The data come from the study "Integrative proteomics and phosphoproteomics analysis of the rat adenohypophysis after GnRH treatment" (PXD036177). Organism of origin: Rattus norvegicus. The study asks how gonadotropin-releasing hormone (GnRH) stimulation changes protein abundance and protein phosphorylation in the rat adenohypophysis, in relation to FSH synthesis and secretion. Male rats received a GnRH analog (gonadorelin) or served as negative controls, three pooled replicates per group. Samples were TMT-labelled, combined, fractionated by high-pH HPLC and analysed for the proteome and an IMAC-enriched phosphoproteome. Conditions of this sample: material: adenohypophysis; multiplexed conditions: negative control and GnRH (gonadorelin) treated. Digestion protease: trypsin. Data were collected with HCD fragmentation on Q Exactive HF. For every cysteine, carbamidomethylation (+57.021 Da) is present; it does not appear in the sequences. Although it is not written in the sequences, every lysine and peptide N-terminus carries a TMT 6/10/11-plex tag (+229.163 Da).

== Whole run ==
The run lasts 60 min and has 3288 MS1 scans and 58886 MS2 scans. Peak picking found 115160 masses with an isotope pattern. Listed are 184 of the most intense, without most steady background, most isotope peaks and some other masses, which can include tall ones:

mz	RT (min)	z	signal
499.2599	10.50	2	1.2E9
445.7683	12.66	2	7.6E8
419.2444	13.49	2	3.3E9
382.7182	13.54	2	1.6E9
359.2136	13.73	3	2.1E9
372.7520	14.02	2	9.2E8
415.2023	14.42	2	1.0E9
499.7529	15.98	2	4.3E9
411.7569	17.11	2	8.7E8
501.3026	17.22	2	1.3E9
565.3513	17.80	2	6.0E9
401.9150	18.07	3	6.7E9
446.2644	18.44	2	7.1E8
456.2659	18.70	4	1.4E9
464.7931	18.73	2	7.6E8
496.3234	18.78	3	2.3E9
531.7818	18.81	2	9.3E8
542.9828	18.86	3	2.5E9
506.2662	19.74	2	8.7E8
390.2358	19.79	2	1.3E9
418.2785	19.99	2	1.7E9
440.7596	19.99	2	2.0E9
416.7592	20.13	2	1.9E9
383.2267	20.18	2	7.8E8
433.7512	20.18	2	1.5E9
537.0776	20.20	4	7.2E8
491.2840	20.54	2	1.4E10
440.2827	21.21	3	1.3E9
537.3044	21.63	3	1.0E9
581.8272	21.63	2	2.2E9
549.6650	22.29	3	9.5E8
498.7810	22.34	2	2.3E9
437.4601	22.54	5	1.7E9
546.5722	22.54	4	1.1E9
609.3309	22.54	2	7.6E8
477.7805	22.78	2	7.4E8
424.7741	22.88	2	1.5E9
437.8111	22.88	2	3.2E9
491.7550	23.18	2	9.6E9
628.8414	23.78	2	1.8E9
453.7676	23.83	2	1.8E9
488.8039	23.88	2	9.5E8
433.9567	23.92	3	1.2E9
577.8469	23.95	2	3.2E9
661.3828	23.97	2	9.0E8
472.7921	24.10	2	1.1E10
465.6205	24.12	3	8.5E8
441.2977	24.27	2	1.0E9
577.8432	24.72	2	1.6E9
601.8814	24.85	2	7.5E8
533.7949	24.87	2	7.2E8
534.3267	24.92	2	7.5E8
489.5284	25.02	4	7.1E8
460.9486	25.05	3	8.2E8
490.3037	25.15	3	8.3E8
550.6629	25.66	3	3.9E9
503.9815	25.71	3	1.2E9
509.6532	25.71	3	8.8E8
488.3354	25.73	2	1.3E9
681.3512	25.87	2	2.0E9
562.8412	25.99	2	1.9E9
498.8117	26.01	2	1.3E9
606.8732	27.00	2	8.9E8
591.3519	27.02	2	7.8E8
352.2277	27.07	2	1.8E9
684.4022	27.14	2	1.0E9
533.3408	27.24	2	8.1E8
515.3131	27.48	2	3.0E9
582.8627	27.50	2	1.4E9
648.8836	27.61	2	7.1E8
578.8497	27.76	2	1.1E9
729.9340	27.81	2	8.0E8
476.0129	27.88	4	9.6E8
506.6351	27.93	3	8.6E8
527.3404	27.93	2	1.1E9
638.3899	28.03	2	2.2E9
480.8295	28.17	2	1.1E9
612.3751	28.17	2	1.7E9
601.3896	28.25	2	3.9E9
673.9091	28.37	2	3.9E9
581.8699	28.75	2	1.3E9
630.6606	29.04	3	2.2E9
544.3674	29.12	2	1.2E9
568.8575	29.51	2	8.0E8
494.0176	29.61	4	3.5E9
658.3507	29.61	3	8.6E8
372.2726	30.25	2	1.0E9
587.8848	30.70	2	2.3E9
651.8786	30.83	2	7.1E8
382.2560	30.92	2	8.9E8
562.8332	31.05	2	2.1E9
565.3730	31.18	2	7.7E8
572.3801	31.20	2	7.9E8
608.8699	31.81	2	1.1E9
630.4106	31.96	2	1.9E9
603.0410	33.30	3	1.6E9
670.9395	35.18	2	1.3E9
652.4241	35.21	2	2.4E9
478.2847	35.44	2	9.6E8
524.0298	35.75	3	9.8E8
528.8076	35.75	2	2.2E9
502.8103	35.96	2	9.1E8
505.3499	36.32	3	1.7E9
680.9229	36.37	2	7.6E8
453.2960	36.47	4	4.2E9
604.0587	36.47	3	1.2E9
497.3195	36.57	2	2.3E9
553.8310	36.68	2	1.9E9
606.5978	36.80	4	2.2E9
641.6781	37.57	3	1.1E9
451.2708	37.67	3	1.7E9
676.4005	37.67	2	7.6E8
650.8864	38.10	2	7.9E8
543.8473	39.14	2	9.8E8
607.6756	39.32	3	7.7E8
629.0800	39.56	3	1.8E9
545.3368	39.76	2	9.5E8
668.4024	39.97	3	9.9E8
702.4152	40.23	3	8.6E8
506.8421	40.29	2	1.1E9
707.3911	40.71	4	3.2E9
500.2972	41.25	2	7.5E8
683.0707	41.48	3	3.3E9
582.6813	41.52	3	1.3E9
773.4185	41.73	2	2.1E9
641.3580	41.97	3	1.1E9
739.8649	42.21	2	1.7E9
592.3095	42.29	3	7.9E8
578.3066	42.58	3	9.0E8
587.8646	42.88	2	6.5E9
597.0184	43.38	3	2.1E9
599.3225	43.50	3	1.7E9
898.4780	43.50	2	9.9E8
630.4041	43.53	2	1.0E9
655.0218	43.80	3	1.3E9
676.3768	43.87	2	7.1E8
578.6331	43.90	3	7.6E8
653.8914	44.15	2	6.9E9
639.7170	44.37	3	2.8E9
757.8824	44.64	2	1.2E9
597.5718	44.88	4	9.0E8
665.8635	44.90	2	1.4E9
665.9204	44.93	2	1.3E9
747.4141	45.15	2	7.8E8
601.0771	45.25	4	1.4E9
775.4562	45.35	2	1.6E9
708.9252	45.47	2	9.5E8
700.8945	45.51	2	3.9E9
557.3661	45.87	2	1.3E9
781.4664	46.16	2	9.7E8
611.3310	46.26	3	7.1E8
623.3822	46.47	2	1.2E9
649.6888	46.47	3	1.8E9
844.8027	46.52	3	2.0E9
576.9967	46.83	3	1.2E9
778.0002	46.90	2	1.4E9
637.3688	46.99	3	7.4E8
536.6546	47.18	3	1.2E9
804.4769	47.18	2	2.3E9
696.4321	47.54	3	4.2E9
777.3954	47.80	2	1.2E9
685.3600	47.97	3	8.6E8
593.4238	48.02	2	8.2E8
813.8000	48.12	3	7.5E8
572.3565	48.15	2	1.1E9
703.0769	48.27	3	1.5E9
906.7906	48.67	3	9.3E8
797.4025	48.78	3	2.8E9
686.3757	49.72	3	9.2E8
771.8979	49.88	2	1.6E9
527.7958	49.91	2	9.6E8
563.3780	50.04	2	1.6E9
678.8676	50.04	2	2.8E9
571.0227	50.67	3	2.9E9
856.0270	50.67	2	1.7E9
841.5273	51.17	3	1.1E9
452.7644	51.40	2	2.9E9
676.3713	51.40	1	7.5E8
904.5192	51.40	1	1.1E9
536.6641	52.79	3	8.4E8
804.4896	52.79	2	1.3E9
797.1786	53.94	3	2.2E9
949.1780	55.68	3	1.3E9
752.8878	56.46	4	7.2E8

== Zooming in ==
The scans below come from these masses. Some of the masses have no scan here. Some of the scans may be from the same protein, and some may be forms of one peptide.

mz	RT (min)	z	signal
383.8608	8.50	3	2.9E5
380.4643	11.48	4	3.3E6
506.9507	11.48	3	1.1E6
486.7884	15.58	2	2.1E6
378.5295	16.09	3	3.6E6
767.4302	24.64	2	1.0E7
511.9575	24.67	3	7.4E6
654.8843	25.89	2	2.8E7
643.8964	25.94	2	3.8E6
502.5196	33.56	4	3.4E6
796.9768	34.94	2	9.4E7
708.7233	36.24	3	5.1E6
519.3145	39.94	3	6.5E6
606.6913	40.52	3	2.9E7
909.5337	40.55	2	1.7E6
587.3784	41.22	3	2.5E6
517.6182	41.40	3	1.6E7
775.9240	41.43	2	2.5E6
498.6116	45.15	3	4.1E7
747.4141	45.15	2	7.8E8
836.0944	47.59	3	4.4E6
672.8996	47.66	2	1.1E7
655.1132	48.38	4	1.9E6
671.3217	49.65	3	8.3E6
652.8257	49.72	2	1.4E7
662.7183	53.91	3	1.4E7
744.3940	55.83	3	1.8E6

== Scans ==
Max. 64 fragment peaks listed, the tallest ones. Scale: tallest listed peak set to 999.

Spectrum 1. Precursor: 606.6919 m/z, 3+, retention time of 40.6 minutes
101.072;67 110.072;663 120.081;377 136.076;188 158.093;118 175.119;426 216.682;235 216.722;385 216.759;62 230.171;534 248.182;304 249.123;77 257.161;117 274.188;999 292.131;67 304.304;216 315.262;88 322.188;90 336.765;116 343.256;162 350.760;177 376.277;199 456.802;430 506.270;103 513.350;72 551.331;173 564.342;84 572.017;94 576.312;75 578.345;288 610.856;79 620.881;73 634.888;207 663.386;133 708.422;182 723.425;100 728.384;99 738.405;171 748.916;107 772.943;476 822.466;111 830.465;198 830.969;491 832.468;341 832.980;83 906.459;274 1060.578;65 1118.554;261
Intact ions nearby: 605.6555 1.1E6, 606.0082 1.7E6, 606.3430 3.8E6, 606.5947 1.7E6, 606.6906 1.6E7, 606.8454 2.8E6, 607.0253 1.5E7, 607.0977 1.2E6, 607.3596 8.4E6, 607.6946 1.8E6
Peptide: IKPDNELFEVR, probability 99%
From: Golgin subfamily A member 1 (Golga1, A6JEW1)
Annotation:
120.081,Imm-F
158.093,y1-17
175.119,y1
230.171,intact tag
257.161,y2-17
274.188,y2
315.262,a1
343.256,b1
350.760,b2^2
456.802,b4^2
578.345,b6^2
634.888,b7^2
663.386,y5
708.422,b8^2
738.405,y10^2
772.943,b9^2
1118.554,y9

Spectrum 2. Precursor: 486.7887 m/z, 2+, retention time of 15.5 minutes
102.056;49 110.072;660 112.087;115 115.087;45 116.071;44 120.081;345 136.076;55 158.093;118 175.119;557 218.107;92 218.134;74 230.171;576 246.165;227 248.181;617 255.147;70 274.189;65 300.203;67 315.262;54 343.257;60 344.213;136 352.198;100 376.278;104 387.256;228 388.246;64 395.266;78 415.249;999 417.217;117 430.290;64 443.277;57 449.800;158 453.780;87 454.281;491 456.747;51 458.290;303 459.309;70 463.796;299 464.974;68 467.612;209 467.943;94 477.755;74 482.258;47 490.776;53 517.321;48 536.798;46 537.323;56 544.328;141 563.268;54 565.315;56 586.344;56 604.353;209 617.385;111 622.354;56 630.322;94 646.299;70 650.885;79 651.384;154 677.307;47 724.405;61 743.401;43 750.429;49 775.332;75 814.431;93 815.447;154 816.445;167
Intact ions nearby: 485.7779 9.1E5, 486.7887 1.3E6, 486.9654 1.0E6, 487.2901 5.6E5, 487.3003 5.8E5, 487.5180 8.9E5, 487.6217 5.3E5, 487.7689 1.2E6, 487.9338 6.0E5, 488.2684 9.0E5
Peptide: LSSSPPR, probability 90%
From: Ubiquitin carboxyl-terminal hydrolase (Usp20, A6JU13)
Annotation:
112.087,Imm-R-17
158.093,y1-17
175.119,y1
230.171,intact tag
255.147,y2-17
315.262,a1
343.257,b1
352.198,y3-17
430.290,b2
517.321,b3
586.344,b4-18
604.353,b4
630.322,y6

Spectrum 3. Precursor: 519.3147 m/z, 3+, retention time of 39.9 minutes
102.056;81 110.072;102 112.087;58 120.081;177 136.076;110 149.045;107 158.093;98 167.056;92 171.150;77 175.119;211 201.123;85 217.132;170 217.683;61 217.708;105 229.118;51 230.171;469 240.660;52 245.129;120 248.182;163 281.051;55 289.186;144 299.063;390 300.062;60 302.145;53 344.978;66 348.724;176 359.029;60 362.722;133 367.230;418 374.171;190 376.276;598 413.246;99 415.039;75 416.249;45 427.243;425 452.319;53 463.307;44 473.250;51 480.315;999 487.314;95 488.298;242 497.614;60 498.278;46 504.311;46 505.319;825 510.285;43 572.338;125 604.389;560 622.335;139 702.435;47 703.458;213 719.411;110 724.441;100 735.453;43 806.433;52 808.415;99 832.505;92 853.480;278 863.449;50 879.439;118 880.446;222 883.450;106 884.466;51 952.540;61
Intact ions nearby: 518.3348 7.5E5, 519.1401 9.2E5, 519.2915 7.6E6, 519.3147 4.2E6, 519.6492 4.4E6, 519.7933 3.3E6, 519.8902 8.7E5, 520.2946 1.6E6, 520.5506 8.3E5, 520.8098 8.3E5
Peptide: HIPFEVVEK, probability 99%
From: Zinc finger, SWIM-type containing 8 (Zswim8, A0A8I6B124)
Annotation:
102.056,Imm-E
110.072,Imm-H
120.081,Imm-F
201.123,int EV-28
217.132,int PF-28
229.118,int EV
230.171,intact tag
240.660,b2^2
245.129,int PF
289.186,b3^2
362.722,b4^2
367.230,b1
374.171,int PFE
376.276,y1
427.243,b5^2
452.319,a2
480.315,b2
487.314,y2-18
488.298,y2-17
505.319,y2
604.389,y3
703.458,y4
724.441,b4
832.505,y5
853.480,b5
952.540,b6

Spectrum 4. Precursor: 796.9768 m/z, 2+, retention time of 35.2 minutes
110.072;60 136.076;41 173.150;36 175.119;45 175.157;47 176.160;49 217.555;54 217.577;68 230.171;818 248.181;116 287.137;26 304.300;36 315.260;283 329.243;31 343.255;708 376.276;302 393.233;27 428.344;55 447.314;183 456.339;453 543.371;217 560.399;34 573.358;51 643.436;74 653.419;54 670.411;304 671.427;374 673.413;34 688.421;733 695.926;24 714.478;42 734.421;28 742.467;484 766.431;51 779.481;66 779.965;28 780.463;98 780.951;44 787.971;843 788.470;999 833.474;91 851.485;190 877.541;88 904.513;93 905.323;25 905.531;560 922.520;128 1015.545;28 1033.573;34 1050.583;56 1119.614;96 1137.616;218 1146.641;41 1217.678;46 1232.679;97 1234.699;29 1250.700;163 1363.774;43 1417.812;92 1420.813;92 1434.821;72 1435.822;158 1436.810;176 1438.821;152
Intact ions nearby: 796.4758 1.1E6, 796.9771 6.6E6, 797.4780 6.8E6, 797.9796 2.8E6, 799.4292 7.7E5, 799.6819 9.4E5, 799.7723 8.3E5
Peptide: unidentified

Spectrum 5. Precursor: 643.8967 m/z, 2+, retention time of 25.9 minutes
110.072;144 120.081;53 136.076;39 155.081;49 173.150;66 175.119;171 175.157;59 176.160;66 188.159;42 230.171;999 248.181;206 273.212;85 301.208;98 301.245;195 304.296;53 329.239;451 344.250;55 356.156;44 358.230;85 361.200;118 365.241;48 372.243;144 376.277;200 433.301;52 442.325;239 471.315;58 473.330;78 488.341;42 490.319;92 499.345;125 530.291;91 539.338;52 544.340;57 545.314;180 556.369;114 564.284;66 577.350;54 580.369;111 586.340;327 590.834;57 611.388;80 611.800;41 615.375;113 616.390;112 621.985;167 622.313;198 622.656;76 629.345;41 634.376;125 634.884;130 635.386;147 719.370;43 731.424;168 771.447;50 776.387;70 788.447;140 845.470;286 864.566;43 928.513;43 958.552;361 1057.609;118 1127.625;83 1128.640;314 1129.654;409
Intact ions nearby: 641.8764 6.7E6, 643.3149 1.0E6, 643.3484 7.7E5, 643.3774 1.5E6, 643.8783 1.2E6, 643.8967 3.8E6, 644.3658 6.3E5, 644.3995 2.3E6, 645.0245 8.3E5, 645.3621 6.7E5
Peptide: VLGGPGSGGK, probability 99%
From: Zinc finger, SWIM-type containing 8 (Zswim8, A0A8I6B124)
Annotation:
230.171,intact tag
301.245,a1
329.239,b1
356.156,int PGSGG
376.277,y1
433.301,y2
442.325,b2
490.319,y3
499.345,b3
556.369,b4
577.350,y4
634.376,y5
634.884,parent-18^2
635.386,parent-17^2
731.424,y6
788.447,y7
845.470,y8
958.552,y9

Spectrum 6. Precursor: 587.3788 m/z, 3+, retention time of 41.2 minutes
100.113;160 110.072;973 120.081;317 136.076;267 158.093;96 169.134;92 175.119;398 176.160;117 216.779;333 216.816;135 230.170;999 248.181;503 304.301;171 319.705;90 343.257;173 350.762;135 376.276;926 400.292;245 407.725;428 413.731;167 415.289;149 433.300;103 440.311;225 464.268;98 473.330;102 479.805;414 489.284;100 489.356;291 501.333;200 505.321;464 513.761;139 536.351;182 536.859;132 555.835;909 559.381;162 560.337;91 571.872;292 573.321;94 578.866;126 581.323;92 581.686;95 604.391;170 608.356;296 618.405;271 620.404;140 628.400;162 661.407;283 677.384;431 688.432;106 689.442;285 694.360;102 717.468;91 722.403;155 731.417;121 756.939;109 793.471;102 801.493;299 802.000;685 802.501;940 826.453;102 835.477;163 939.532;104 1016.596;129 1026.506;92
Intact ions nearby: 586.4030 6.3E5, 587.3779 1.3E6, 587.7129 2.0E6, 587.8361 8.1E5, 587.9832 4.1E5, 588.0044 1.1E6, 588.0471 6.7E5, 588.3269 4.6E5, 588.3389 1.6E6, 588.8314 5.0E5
Peptide: EKLEIALEK, probability 98%
From: Golgin subfamily A member 1 (Golga1, A6JEW1)
Annotation:
230.170,intact tag
376.276,y1
415.289,b3^2
479.805,b4^2
505.321,y2
536.351,b5^2
571.872,b6^2
618.405,y3
628.400,b7^2
689.442,y4

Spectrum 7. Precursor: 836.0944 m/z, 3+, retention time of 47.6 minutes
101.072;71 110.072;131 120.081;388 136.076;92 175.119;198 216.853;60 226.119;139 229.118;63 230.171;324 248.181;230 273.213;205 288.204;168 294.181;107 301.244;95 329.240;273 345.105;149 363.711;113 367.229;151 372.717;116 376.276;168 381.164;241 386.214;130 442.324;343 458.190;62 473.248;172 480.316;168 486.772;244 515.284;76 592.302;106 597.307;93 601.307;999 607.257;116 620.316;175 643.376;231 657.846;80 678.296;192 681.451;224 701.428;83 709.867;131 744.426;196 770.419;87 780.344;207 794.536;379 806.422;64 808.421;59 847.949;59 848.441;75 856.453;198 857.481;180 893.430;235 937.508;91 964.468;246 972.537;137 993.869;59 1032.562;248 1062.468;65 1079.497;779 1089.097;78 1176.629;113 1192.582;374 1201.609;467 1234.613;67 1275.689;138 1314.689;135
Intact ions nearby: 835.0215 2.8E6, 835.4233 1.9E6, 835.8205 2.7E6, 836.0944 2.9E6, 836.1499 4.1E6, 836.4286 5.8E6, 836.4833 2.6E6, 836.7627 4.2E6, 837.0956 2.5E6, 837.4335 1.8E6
Peptide: HLYTLDGGDIIN(deam)ALCFSPNR, probability 99%
From: Small ribosomal subunit protein RACK1 (Rack1, P63245)
Annotation:
110.072,Imm-H
120.081,Imm-F
136.076,Imm-Y
175.119,y1
229.118,int LD
230.171,intact tag
345.105,int DGGD
363.711,b4-18^2
367.229,b1
372.717,b4^2
386.214,y3
473.248,y4
480.316,b2
486.772,b6^2
515.284,b7^2
592.302,b9-18^2
601.307,b9^2
620.316,y5
643.376,b3
657.846,b10^2
744.426,b4
780.344,y6
893.430,y7
964.468,y8
972.537,b6
1062.468,y9-17
1079.497,y9
1192.582,y10
1201.609,b9
1314.689,b10

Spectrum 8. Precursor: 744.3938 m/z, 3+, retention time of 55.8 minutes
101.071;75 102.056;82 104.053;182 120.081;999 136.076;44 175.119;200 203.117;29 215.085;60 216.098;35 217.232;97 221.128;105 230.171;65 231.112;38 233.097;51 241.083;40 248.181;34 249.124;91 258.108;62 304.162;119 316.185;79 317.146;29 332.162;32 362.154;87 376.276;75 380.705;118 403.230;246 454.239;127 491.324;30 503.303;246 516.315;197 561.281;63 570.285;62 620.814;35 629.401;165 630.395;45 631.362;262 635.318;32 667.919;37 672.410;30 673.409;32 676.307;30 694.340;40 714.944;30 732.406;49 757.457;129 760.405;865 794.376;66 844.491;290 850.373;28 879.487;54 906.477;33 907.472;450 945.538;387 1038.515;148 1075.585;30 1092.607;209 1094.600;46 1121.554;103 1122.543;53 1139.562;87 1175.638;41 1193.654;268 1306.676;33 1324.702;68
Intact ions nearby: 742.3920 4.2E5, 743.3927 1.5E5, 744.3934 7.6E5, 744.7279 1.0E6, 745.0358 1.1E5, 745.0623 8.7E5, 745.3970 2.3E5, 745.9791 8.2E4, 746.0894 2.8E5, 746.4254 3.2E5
Peptide: SSVQEFMTFTSQLIVER, probability 99%
From: Synaptobrevin homolog YKT6 (Ykt6, Q5EGY4)
Annotation:
101.071,Imm-Q
102.056,Imm-E
104.053,Imm-M
120.081,Imm-F
175.119,y1
215.085,int MT-18
216.098,int SQ
221.128,int TF-28
230.171,intact tag
231.112,int TF-18
233.097,int MT
249.124,int TF
258.108,int QE
304.162,y2
317.146,int TSQ
403.230,y3
503.303,b3
516.315,y4
629.401,y5
631.362,b4
732.406,a5
757.457,y6
760.405,b5
844.491,y7
907.472,b6
945.538,y8
1038.515,b7
1075.585,y9-17
1092.607,y9
1121.554,b8-18
1122.543,b8-17
1139.562,b8
1175.638,y10-18
1193.654,y10
1306.676,y11-18
1324.702,y11

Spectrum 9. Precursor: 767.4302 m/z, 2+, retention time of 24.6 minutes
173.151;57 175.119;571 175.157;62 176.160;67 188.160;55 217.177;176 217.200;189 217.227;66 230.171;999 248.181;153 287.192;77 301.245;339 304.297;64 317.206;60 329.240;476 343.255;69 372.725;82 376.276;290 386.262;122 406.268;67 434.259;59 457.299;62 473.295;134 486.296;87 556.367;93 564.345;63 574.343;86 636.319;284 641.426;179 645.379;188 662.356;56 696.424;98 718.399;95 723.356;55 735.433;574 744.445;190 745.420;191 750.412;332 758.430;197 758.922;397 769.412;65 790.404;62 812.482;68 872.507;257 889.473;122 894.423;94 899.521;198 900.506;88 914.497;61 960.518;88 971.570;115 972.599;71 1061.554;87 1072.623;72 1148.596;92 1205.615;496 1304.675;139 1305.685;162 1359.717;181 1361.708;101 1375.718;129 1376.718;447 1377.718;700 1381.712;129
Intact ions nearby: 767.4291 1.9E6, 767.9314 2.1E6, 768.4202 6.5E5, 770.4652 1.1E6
Peptide: VGSTAVQVTSAER, probability 99%
From: Neurofibromin (Nf1, P97526)
Annotation:
175.119,y1
230.171,intact tag
301.245,a1
329.240,b1
386.262,b2
473.295,b3
574.343,b4
645.379,b5
662.356,y6
744.445,b6
758.430,parent-18^2
758.922,parent-17^2
790.404,y7
872.507,b7
889.473,y8
960.518,y9
971.570,b8
1061.554,y10
1072.623,b9
1148.596,y11
1205.615,y12
1359.717,b12

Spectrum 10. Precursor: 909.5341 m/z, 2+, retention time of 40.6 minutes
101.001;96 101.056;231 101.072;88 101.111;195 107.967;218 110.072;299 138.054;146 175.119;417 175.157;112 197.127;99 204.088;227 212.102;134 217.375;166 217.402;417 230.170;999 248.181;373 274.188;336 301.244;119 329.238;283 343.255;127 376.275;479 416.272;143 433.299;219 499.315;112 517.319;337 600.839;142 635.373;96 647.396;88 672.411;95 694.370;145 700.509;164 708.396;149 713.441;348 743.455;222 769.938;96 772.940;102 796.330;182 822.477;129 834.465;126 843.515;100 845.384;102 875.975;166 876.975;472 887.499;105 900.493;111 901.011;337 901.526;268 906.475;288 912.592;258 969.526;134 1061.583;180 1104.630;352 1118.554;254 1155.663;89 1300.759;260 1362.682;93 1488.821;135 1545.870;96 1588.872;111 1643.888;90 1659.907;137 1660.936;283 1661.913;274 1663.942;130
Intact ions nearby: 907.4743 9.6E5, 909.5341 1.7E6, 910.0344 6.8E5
Same neutral mass as scan 1, in a different charge state and at about the same time. Recurring here: that scan's b1, b9^2, y1, y2 and y9.
Peptide: IKPDNELFEVR, probability 98%
From: Golgin subfamily A member 1 (Golga1, A6JEW1)
Annotation:
175.119,y1
230.170,intact tag
274.188,y2
343.255,b1
700.509,b2
772.940,b9^2
822.477,b10^2
901.011,parent-17^2
906.475,y7
912.592,b4
1118.554,y9
1155.663,b6

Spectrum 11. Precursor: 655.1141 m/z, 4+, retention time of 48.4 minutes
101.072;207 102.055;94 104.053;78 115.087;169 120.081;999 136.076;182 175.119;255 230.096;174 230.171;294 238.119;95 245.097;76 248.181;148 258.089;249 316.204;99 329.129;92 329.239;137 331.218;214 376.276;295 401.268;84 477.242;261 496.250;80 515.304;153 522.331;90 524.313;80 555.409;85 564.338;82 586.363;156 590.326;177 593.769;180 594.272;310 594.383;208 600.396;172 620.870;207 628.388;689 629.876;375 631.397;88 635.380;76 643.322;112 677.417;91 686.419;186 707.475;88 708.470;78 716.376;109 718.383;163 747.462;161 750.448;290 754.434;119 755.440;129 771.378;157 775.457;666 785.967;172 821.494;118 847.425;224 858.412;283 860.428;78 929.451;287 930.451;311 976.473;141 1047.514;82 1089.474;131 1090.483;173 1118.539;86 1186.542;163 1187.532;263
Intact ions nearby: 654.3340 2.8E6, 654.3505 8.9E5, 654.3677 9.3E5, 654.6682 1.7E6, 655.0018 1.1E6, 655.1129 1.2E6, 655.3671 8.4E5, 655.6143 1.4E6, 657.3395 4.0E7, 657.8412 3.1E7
Peptide: VKDLEQSLQAAEEQLSQSR, probability 99%
From: Golgin subfamily A member 1 (Golga1, A6JEW1)
Annotation:
101.072,Imm-Q
102.055,Imm-E
175.119,y1
230.171,intact tag
329.239,b1
401.268,b3^2
477.242,y4
522.331,b5^2
586.363,b6^2
590.326,y5
620.870,b7-18^2
629.876,b7^2
677.417,b8-18^2
686.419,b8^2
718.383,y6
750.448,b9^2
785.967,b10^2
821.494,b11^2
847.425,y7
976.473,y8
1047.514,y9
1118.539,y10
Looks chimeric with: TPSLFPCASGAFSSFR, 3+, precursor 654.33. Ions: y4 496.250, b3 515.304, b4 628.388, y5 643.322, y7 771.378, b5 775.457, y8 858.412, y9 929.451, y11 1186.542

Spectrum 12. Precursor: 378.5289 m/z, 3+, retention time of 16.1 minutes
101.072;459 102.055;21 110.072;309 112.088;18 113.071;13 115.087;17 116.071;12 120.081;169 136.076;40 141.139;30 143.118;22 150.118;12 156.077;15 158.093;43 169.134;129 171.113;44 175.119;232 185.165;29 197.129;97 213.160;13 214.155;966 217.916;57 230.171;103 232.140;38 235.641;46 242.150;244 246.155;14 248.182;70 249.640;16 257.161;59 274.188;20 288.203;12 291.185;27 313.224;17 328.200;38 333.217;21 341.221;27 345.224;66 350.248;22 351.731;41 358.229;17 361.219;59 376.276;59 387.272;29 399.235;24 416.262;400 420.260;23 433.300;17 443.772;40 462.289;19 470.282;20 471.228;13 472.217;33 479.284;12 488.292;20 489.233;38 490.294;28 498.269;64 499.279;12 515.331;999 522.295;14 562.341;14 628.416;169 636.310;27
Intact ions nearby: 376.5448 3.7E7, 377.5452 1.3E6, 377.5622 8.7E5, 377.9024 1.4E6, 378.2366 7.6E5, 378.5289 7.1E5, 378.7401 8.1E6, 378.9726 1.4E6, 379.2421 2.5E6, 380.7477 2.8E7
Peptide: MHFQEGR, probability 90%
From: Cdc42-interacting protein 4 (Trip10, P97531)
Annotation:
101.072,Imm-Q
102.055,Imm-E
110.072,Imm-H
112.088,Imm-R-17
120.081,Imm-F
158.093,y1-17
175.119,y1
230.171,intact tag
232.140,y2
249.640,b2^2
333.217,a1
470.282,a2
471.228,y4-18
472.217,y4-17
498.269,b2
636.310,y5

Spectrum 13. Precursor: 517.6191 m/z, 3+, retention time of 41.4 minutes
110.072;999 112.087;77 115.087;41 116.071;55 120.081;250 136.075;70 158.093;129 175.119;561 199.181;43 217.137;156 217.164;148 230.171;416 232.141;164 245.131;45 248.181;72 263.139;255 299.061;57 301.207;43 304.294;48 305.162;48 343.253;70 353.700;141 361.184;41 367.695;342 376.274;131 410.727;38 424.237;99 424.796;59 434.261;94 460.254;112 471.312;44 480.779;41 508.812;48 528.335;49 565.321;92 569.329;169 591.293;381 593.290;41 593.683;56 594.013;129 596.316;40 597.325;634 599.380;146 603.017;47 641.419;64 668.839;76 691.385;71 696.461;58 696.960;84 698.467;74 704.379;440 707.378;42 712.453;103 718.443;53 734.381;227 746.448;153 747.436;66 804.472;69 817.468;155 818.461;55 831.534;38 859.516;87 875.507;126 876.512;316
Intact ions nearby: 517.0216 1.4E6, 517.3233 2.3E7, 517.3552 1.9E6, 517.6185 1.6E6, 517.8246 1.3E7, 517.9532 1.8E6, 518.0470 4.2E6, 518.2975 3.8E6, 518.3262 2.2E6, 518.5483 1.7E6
Peptide: FGYHIIMVEGR, probability 99%
From: Peptidyl-prolyl cis-trans isomerase (Pin4, A6IQE1)
Annotation:
110.072,Imm-H
112.087,Imm-R-17
120.081,Imm-F
136.075,Imm-Y
158.093,y1-17
175.119,y1
217.137,int IM-28
230.171,intact tag
232.141,y2
245.131,int IM
361.184,y3
367.695,b4^2
424.237,b5^2
434.261,b2
460.254,y4
480.779,b6^2
569.329,a3
591.293,y5
597.325,b3
704.379,y6
734.381,b4
817.468,y7

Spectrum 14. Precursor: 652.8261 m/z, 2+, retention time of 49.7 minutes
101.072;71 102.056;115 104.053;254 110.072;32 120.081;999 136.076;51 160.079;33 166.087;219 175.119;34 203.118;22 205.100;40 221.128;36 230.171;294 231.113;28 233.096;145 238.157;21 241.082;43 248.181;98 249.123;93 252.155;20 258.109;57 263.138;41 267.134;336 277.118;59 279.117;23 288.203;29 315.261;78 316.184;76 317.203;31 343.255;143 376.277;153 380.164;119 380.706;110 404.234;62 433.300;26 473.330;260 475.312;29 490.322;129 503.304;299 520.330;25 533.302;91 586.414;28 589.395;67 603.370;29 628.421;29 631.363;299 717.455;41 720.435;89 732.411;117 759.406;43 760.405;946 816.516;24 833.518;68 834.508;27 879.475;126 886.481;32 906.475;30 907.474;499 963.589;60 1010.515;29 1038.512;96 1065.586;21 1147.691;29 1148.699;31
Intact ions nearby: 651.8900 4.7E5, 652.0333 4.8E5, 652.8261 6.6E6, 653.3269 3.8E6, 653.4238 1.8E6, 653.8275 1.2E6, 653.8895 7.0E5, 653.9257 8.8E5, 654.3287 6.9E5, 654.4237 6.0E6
Relative to scan 8, this peptide measures about 926.52 Da lighter. Recurring here: that scan's b3, b4, b5, b6 and b7. Shifted by that mass: scan 8's y9 to 166.087 (y1 here), y10 to 267.134 (y2 here).
Peptide: SSVQEFMTF, probability 99%
From: Synaptobrevin homolog YKT6 (Ykt6, Q5EGY4)
Annotation:
101.072,Imm-Q
102.056,Imm-E
104.053,Imm-M
120.081,Imm-F
166.087,y1
205.100,int MT-28
230.171,intact tag
233.096,int MT
249.123,y2-18
258.109,int QE
267.134,y2
277.118,int EF
279.117,int FM
317.203,b1
380.164,y3-18
404.234,b2
475.312,a3
503.304,b3
603.370,a4
631.363,b4
732.411,a5
760.405,b5
879.475,a6
907.474,b6
1010.515,a7
1038.512,b7

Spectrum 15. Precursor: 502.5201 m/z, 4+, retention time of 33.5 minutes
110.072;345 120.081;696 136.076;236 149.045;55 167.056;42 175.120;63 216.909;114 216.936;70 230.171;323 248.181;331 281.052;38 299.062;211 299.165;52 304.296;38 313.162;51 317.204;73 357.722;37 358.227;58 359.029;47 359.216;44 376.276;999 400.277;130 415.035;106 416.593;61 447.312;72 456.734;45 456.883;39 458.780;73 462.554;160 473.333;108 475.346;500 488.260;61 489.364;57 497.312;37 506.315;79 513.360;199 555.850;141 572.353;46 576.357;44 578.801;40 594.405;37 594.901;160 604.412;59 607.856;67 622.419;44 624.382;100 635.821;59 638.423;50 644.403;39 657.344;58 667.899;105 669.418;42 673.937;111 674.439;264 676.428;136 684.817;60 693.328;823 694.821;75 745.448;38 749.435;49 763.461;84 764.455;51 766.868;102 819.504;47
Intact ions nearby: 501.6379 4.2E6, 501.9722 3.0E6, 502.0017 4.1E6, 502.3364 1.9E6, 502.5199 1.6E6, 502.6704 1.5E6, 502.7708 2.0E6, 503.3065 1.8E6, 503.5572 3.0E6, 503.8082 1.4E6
Peptide: EEHMRPFNDFVK, probability 99%
From: Neurofibromin (Nf1, P97526)
Annotation:
110.072,Imm-H
120.081,Imm-F
230.171,intact tag
313.162,b3^2
359.216,b1
376.276,y1
456.734,b5^2
462.554,b9^3
475.346,y2
488.260,b2
578.801,b7^2
622.419,y3
635.821,b8^2
684.817,b9-17^2
693.328,b9^2
766.868,b10^2

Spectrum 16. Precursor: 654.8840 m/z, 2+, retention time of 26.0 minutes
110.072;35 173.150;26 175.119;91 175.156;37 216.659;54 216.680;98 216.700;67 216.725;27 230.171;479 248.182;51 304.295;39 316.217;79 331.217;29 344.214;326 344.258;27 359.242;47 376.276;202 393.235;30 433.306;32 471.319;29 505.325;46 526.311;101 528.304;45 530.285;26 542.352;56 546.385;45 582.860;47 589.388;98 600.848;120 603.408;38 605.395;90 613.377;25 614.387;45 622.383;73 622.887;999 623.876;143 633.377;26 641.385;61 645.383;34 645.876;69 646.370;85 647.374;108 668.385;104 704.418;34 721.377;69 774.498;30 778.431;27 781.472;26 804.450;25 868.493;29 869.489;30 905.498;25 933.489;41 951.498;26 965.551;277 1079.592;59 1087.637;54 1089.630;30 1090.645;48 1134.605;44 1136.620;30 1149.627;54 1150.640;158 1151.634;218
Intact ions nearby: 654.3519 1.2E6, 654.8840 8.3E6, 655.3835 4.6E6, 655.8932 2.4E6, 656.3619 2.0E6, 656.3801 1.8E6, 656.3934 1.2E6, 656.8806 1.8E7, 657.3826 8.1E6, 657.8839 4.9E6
Peptide: NPSIYEK, probability 99%
From: SAP30 binding protein (Sap30bp, F7FPJ9)
Annotation:
230.171,intact tag
316.217,a1
344.214,b1
376.276,y1
505.325,y2
528.304,b3
641.385,b4
645.876,parent-18^2
646.370,parent-17^2
668.385,y3
781.472,y4
804.450,b5
868.493,y5
869.489,y5 M+1
905.498,a6
933.489,b6
965.551,y6

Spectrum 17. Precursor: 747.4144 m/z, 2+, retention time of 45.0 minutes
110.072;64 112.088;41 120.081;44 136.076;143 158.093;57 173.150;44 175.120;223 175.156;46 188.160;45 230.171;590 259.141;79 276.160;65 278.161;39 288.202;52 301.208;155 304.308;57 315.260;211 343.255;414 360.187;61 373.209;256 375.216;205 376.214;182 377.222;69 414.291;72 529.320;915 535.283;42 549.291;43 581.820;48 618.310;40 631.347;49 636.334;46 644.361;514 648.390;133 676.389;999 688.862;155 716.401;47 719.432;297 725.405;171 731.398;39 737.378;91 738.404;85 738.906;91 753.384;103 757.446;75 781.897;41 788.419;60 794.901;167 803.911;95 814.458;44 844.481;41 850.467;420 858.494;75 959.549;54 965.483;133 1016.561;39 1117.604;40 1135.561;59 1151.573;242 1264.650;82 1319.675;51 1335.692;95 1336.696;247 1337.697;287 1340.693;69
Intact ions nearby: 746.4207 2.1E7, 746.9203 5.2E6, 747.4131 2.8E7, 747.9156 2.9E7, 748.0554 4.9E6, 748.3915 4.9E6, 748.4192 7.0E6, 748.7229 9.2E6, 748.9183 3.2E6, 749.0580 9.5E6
Peptide: LWDLTTGTTTR, probability 99%
From: Small ribosomal subunit protein RACK1 (Rack1, P63245)
Annotation:
112.088,Imm-R-17
158.093,y1-17
175.120,y1
230.171,intact tag
259.141,y2-17
315.260,a1
343.255,b1
360.187,y3-17
373.209,int LTTG
377.222,y3
535.283,y5
636.334,y6
644.361,b3
737.378,y7
738.404,parent-18^2
738.906,parent-17^2
757.446,b4
850.467,y8
858.494,b5
959.549,b6
965.483,y9
1016.561,b7
1117.604,b8
1151.573,y10

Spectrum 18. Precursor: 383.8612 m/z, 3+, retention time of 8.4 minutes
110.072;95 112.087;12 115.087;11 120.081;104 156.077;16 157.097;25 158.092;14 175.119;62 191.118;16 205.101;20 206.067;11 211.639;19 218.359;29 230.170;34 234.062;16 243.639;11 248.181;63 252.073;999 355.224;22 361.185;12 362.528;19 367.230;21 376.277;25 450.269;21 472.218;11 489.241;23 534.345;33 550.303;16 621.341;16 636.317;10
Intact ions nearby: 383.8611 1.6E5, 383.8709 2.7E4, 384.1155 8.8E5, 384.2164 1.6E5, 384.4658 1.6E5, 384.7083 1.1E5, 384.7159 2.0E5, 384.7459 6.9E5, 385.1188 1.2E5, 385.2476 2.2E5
Peptide: M(ox)HFQEGR, probability 99%
From: Cdc42-interacting protein 4 (Trip10, P97531)
Annotation:
110.072,Imm-H
112.087,Imm-R-17
120.081,Imm-F
158.092,y1-17
175.119,y1
230.170,intact tag
361.185,y3
362.528,parent-64^3
450.269,b2-64
472.218,y4-17
489.241,y4
636.317,y5

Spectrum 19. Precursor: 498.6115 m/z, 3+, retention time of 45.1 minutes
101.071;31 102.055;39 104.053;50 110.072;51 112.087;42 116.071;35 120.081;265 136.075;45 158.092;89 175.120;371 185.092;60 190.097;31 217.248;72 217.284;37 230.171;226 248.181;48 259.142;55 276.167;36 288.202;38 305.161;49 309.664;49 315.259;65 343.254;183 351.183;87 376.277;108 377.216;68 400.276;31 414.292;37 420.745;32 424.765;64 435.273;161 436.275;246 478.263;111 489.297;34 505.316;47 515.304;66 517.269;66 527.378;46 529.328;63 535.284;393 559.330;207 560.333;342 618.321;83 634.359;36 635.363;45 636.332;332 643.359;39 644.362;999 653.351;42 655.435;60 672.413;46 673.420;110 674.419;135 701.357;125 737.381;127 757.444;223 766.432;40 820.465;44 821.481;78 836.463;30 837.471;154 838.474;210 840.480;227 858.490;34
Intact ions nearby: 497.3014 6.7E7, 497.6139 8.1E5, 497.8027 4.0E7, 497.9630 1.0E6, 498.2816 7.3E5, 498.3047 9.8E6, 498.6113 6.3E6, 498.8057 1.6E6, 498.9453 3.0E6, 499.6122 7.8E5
Same neutral mass as scan 17, at another charge and at about the same time. Shared peaks include that scan's b3, b4, b5, y1, y3, y5, y6 and y7.
Peptide: LWDLTTGTTTR, probability 99%
From: Small ribosomal subunit protein RACK1 (Rack1, P63245)
Annotation:
112.087,Imm-R-17
158.092,y1-17
175.120,y1
230.171,intact tag
259.142,y2-17
276.167,y2
309.664,y6-18^2
315.259,a1
343.254,b1
377.216,y3
478.263,y4
517.269,y5-18
535.284,y5
618.321,y6-18
636.332,y6
644.362,b3
737.381,y7
757.444,b4
840.480,b5-18
858.490,b5

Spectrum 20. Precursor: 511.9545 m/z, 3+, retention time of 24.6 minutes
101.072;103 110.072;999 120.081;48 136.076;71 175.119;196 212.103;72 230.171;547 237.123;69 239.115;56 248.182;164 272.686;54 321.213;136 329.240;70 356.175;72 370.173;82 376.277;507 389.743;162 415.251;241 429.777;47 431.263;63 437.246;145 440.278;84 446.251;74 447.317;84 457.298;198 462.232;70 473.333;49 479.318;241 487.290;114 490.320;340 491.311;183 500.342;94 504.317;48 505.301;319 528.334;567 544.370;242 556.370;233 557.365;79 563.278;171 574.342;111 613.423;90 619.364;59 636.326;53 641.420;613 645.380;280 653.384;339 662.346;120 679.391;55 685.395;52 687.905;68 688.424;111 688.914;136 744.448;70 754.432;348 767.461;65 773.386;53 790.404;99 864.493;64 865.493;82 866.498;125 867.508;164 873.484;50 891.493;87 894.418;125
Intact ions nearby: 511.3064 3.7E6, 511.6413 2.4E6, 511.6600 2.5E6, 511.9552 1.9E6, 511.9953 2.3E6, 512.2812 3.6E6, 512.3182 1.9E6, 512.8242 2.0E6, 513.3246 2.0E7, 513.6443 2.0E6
Same neutral mass as scan 9, at another charge and at about the same time. The peaks in common include that scan's b1, b4, b5, b6, y1, y6 and y7.
Peptide: VGSTAVQVTSAER, probability 90%
From: Neurofibromin (Nf1, P97526)
Annotation:
101.072,Imm-Q
175.119,y1
230.171,intact tag
329.240,b1
462.232,y4
563.278,y5
574.342,b4
645.380,b5
662.346,y6
744.448,b6
773.386,y7-17
790.404,y7
Looks chimeric with: GQLIHTYNK, 3+, precursor 511.31. Ions: y1 376.277, b2 415.251, y2 490.320, b3 528.334, b4 641.420, y3 653.384, y4 754.432, y5 891.493

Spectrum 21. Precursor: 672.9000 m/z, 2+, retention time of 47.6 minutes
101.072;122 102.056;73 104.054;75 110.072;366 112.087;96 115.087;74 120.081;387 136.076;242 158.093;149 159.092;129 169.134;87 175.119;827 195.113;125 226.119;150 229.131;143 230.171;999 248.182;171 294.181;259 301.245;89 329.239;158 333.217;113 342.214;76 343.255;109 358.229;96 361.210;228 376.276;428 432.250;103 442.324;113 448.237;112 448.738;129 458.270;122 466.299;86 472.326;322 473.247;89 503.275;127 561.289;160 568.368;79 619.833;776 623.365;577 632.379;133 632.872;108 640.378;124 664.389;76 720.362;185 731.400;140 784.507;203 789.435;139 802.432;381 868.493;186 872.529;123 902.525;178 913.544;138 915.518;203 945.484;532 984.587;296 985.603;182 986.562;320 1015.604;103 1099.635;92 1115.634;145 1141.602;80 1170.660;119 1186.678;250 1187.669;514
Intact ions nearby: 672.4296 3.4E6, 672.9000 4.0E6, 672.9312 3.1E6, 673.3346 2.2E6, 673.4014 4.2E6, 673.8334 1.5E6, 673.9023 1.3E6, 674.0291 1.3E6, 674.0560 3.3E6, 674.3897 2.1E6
Peptide: MAEGLALALAR, probability 99%
From: Golgin subfamily A member 1 (Golga1, A6JEW1)
Annotation:
102.056,Imm-E
104.054,Imm-M
112.087,Imm-R-17
158.093,y1-17
175.119,y1
229.131,y2-17
230.171,intact tag
333.217,a1
342.214,y3-17
361.210,b1
432.250,b2
561.289,b3
664.389,parent-17^2
731.400,b5
784.507,y8
802.432,b6
913.544,y9
915.518,b7
984.587,y10
986.562,b8
1099.635,b9
1170.660,b10

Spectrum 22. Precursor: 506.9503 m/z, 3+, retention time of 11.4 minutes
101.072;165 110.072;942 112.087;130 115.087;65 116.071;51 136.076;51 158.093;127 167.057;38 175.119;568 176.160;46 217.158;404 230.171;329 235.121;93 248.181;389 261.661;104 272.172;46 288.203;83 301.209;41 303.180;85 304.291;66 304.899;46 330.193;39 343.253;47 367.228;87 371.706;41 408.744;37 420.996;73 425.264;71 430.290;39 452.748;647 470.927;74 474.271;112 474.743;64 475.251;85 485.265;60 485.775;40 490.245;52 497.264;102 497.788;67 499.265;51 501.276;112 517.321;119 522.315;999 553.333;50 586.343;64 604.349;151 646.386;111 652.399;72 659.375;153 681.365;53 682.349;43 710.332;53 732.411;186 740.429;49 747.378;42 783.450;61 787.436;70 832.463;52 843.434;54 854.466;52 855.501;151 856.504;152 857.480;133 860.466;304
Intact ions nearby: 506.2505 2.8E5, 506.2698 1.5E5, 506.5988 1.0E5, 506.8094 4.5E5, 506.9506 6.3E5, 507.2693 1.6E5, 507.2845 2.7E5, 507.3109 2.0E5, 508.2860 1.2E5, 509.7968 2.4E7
Peptide: ISSSQQHPHLR, probability 99%
From: Neurofibromin (Nf1, P97526)
Annotation:
101.072,Imm-Q
110.072,Imm-H
112.087,Imm-R-17
158.093,y1-17
175.119,y1
230.171,intact tag
235.121,int HP
261.661,y4^2
288.203,y2
330.193,y5^2
343.253,b1
425.264,y3
430.290,b2
485.265,int HPHL
499.265,b7^2
501.276,parent-17^3
517.321,b3
522.315,y4
586.343,b4-18
604.349,b4
659.375,y5
732.411,b5
787.436,y6
843.434,b6-17
860.466,b6

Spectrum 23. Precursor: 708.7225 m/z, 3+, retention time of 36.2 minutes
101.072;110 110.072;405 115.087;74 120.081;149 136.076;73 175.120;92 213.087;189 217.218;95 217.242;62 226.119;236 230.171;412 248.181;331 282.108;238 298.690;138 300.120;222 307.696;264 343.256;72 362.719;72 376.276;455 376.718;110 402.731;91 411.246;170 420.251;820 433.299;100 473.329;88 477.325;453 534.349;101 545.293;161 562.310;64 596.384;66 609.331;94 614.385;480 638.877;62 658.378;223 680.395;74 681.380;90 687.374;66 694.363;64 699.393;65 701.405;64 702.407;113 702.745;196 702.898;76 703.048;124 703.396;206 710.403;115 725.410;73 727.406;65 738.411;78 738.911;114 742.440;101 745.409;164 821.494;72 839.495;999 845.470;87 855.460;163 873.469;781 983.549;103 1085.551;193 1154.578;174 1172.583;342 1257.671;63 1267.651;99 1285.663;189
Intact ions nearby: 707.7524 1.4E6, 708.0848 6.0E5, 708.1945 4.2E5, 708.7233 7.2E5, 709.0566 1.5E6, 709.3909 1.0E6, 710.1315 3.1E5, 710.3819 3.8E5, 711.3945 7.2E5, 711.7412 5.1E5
Peptide: WELSQPDSIPQHTK, probability 99%
From: Neurofibromin (Nf1, P97526)
Annotation:
101.072,Imm-Q
110.072,Imm-H
213.087,int PD
226.119,int QP
230.171,intact tag
282.108,int PDS-18
298.690,y3-18^2
300.120,int PDS
307.696,y3^2
362.719,y4-18^2
376.276,y1
411.246,y5-18^2
420.251,y5^2
477.325,y2
545.293,b2
614.385,y3
658.378,b3
681.380,y10-18^2
703.048,parent-17^3
725.410,y4-17
727.406,b4-18
742.440,y4
745.409,b4
839.495,y5
845.470,a5
855.460,b5-18
873.469,b5
1085.551,b7
1154.578,b8-18
1172.583,b8
1257.671,a9
1267.651,b9-18
1285.663,b9

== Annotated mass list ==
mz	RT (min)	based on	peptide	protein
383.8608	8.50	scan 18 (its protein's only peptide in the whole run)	M(ox)HFQEGR	Trip10 (rests on one peptide)
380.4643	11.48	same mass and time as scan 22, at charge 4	ISSSQQHPHLR	Nf1
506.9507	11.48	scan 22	ISSSQQHPHLR	Nf1
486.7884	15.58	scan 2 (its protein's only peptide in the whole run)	LSSSPPR	Usp20 (rests on one peptide)
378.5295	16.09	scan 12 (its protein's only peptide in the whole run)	MHFQEGR	Trip10 (rests on one peptide)
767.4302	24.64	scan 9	VGSTAVQVTSAER	Nf1
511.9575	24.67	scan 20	VGSTAVQVTSAER	Nf1
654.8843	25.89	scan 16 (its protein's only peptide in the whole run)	NPSIYEK	Sap30bp (rests on one peptide)
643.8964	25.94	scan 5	VLGGPGSGGK	Zswim8
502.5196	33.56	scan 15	EEHMRPFNDFVK	Nf1
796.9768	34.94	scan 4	unknown	-
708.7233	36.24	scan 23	WELSQPDSIPQHTK	Nf1
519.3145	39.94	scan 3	HIPFEVVEK	Zswim8
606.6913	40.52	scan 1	IKPDNELFEVR	Golga1
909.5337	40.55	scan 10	IKPDNELFEVR	Golga1
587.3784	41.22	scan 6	EKLEIALEK	Golga1
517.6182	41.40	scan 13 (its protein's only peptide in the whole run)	FGYHIIMVEGR	Pin4 (rests on one peptide)
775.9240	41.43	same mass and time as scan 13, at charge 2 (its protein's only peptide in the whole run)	FGYHIIMVEGR	Pin4 (rests on one peptide)
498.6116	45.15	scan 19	LWDLTTGTTTR	Rack1
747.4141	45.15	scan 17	LWDLTTGTTTR	Rack1
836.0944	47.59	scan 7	HLYTLDGGDIIN(deam)ALCFSPNR	Rack1
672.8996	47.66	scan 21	MAEGLALALAR	Golga1
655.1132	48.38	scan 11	VKDLEQSLQAAEEQLSQSR	Golga1
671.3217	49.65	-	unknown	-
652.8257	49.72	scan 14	SSVQEFMTF	Ykt6
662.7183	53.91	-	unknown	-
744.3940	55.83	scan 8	SSVQEFMTFTSQLIVER	Ykt6

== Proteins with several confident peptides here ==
- Scans 1, 6, 10, 11 and 21: 4 peptides of Golgin subfamily A member 1 (Golga1, A6JEW1). These scans cover residues 89-97, 120-130, 356-374 and 648-658 of its 758 residues.
- Scans 3 and 5: 2 peptides of Zinc finger, SWIM-type containing 8 (Zswim8, A0A8I6B124). These scans cover residues 87-95 and 583-592 of its 1839 residues.
- Scans 7, 17 and 19: 2 peptides of Small ribosomal subunit protein RACK1 (Rack1, P63245). These scans cover residues 89-99 and 226-245 of its 317 residues.
- Scans 8 and 14: 2 peptides of Synaptobrevin homolog YKT6 (Ykt6, Q5EGY4). These scans cover residues 34-50 of its 198 residues.
- Scans 9, 15, 20, 22 and 23: 4 peptides of Neurofibromin (Nf1, P97526). These scans cover residues 1439-1450, 1738-1750, 1812-1825 and 2565-2575 of its 2820 residues.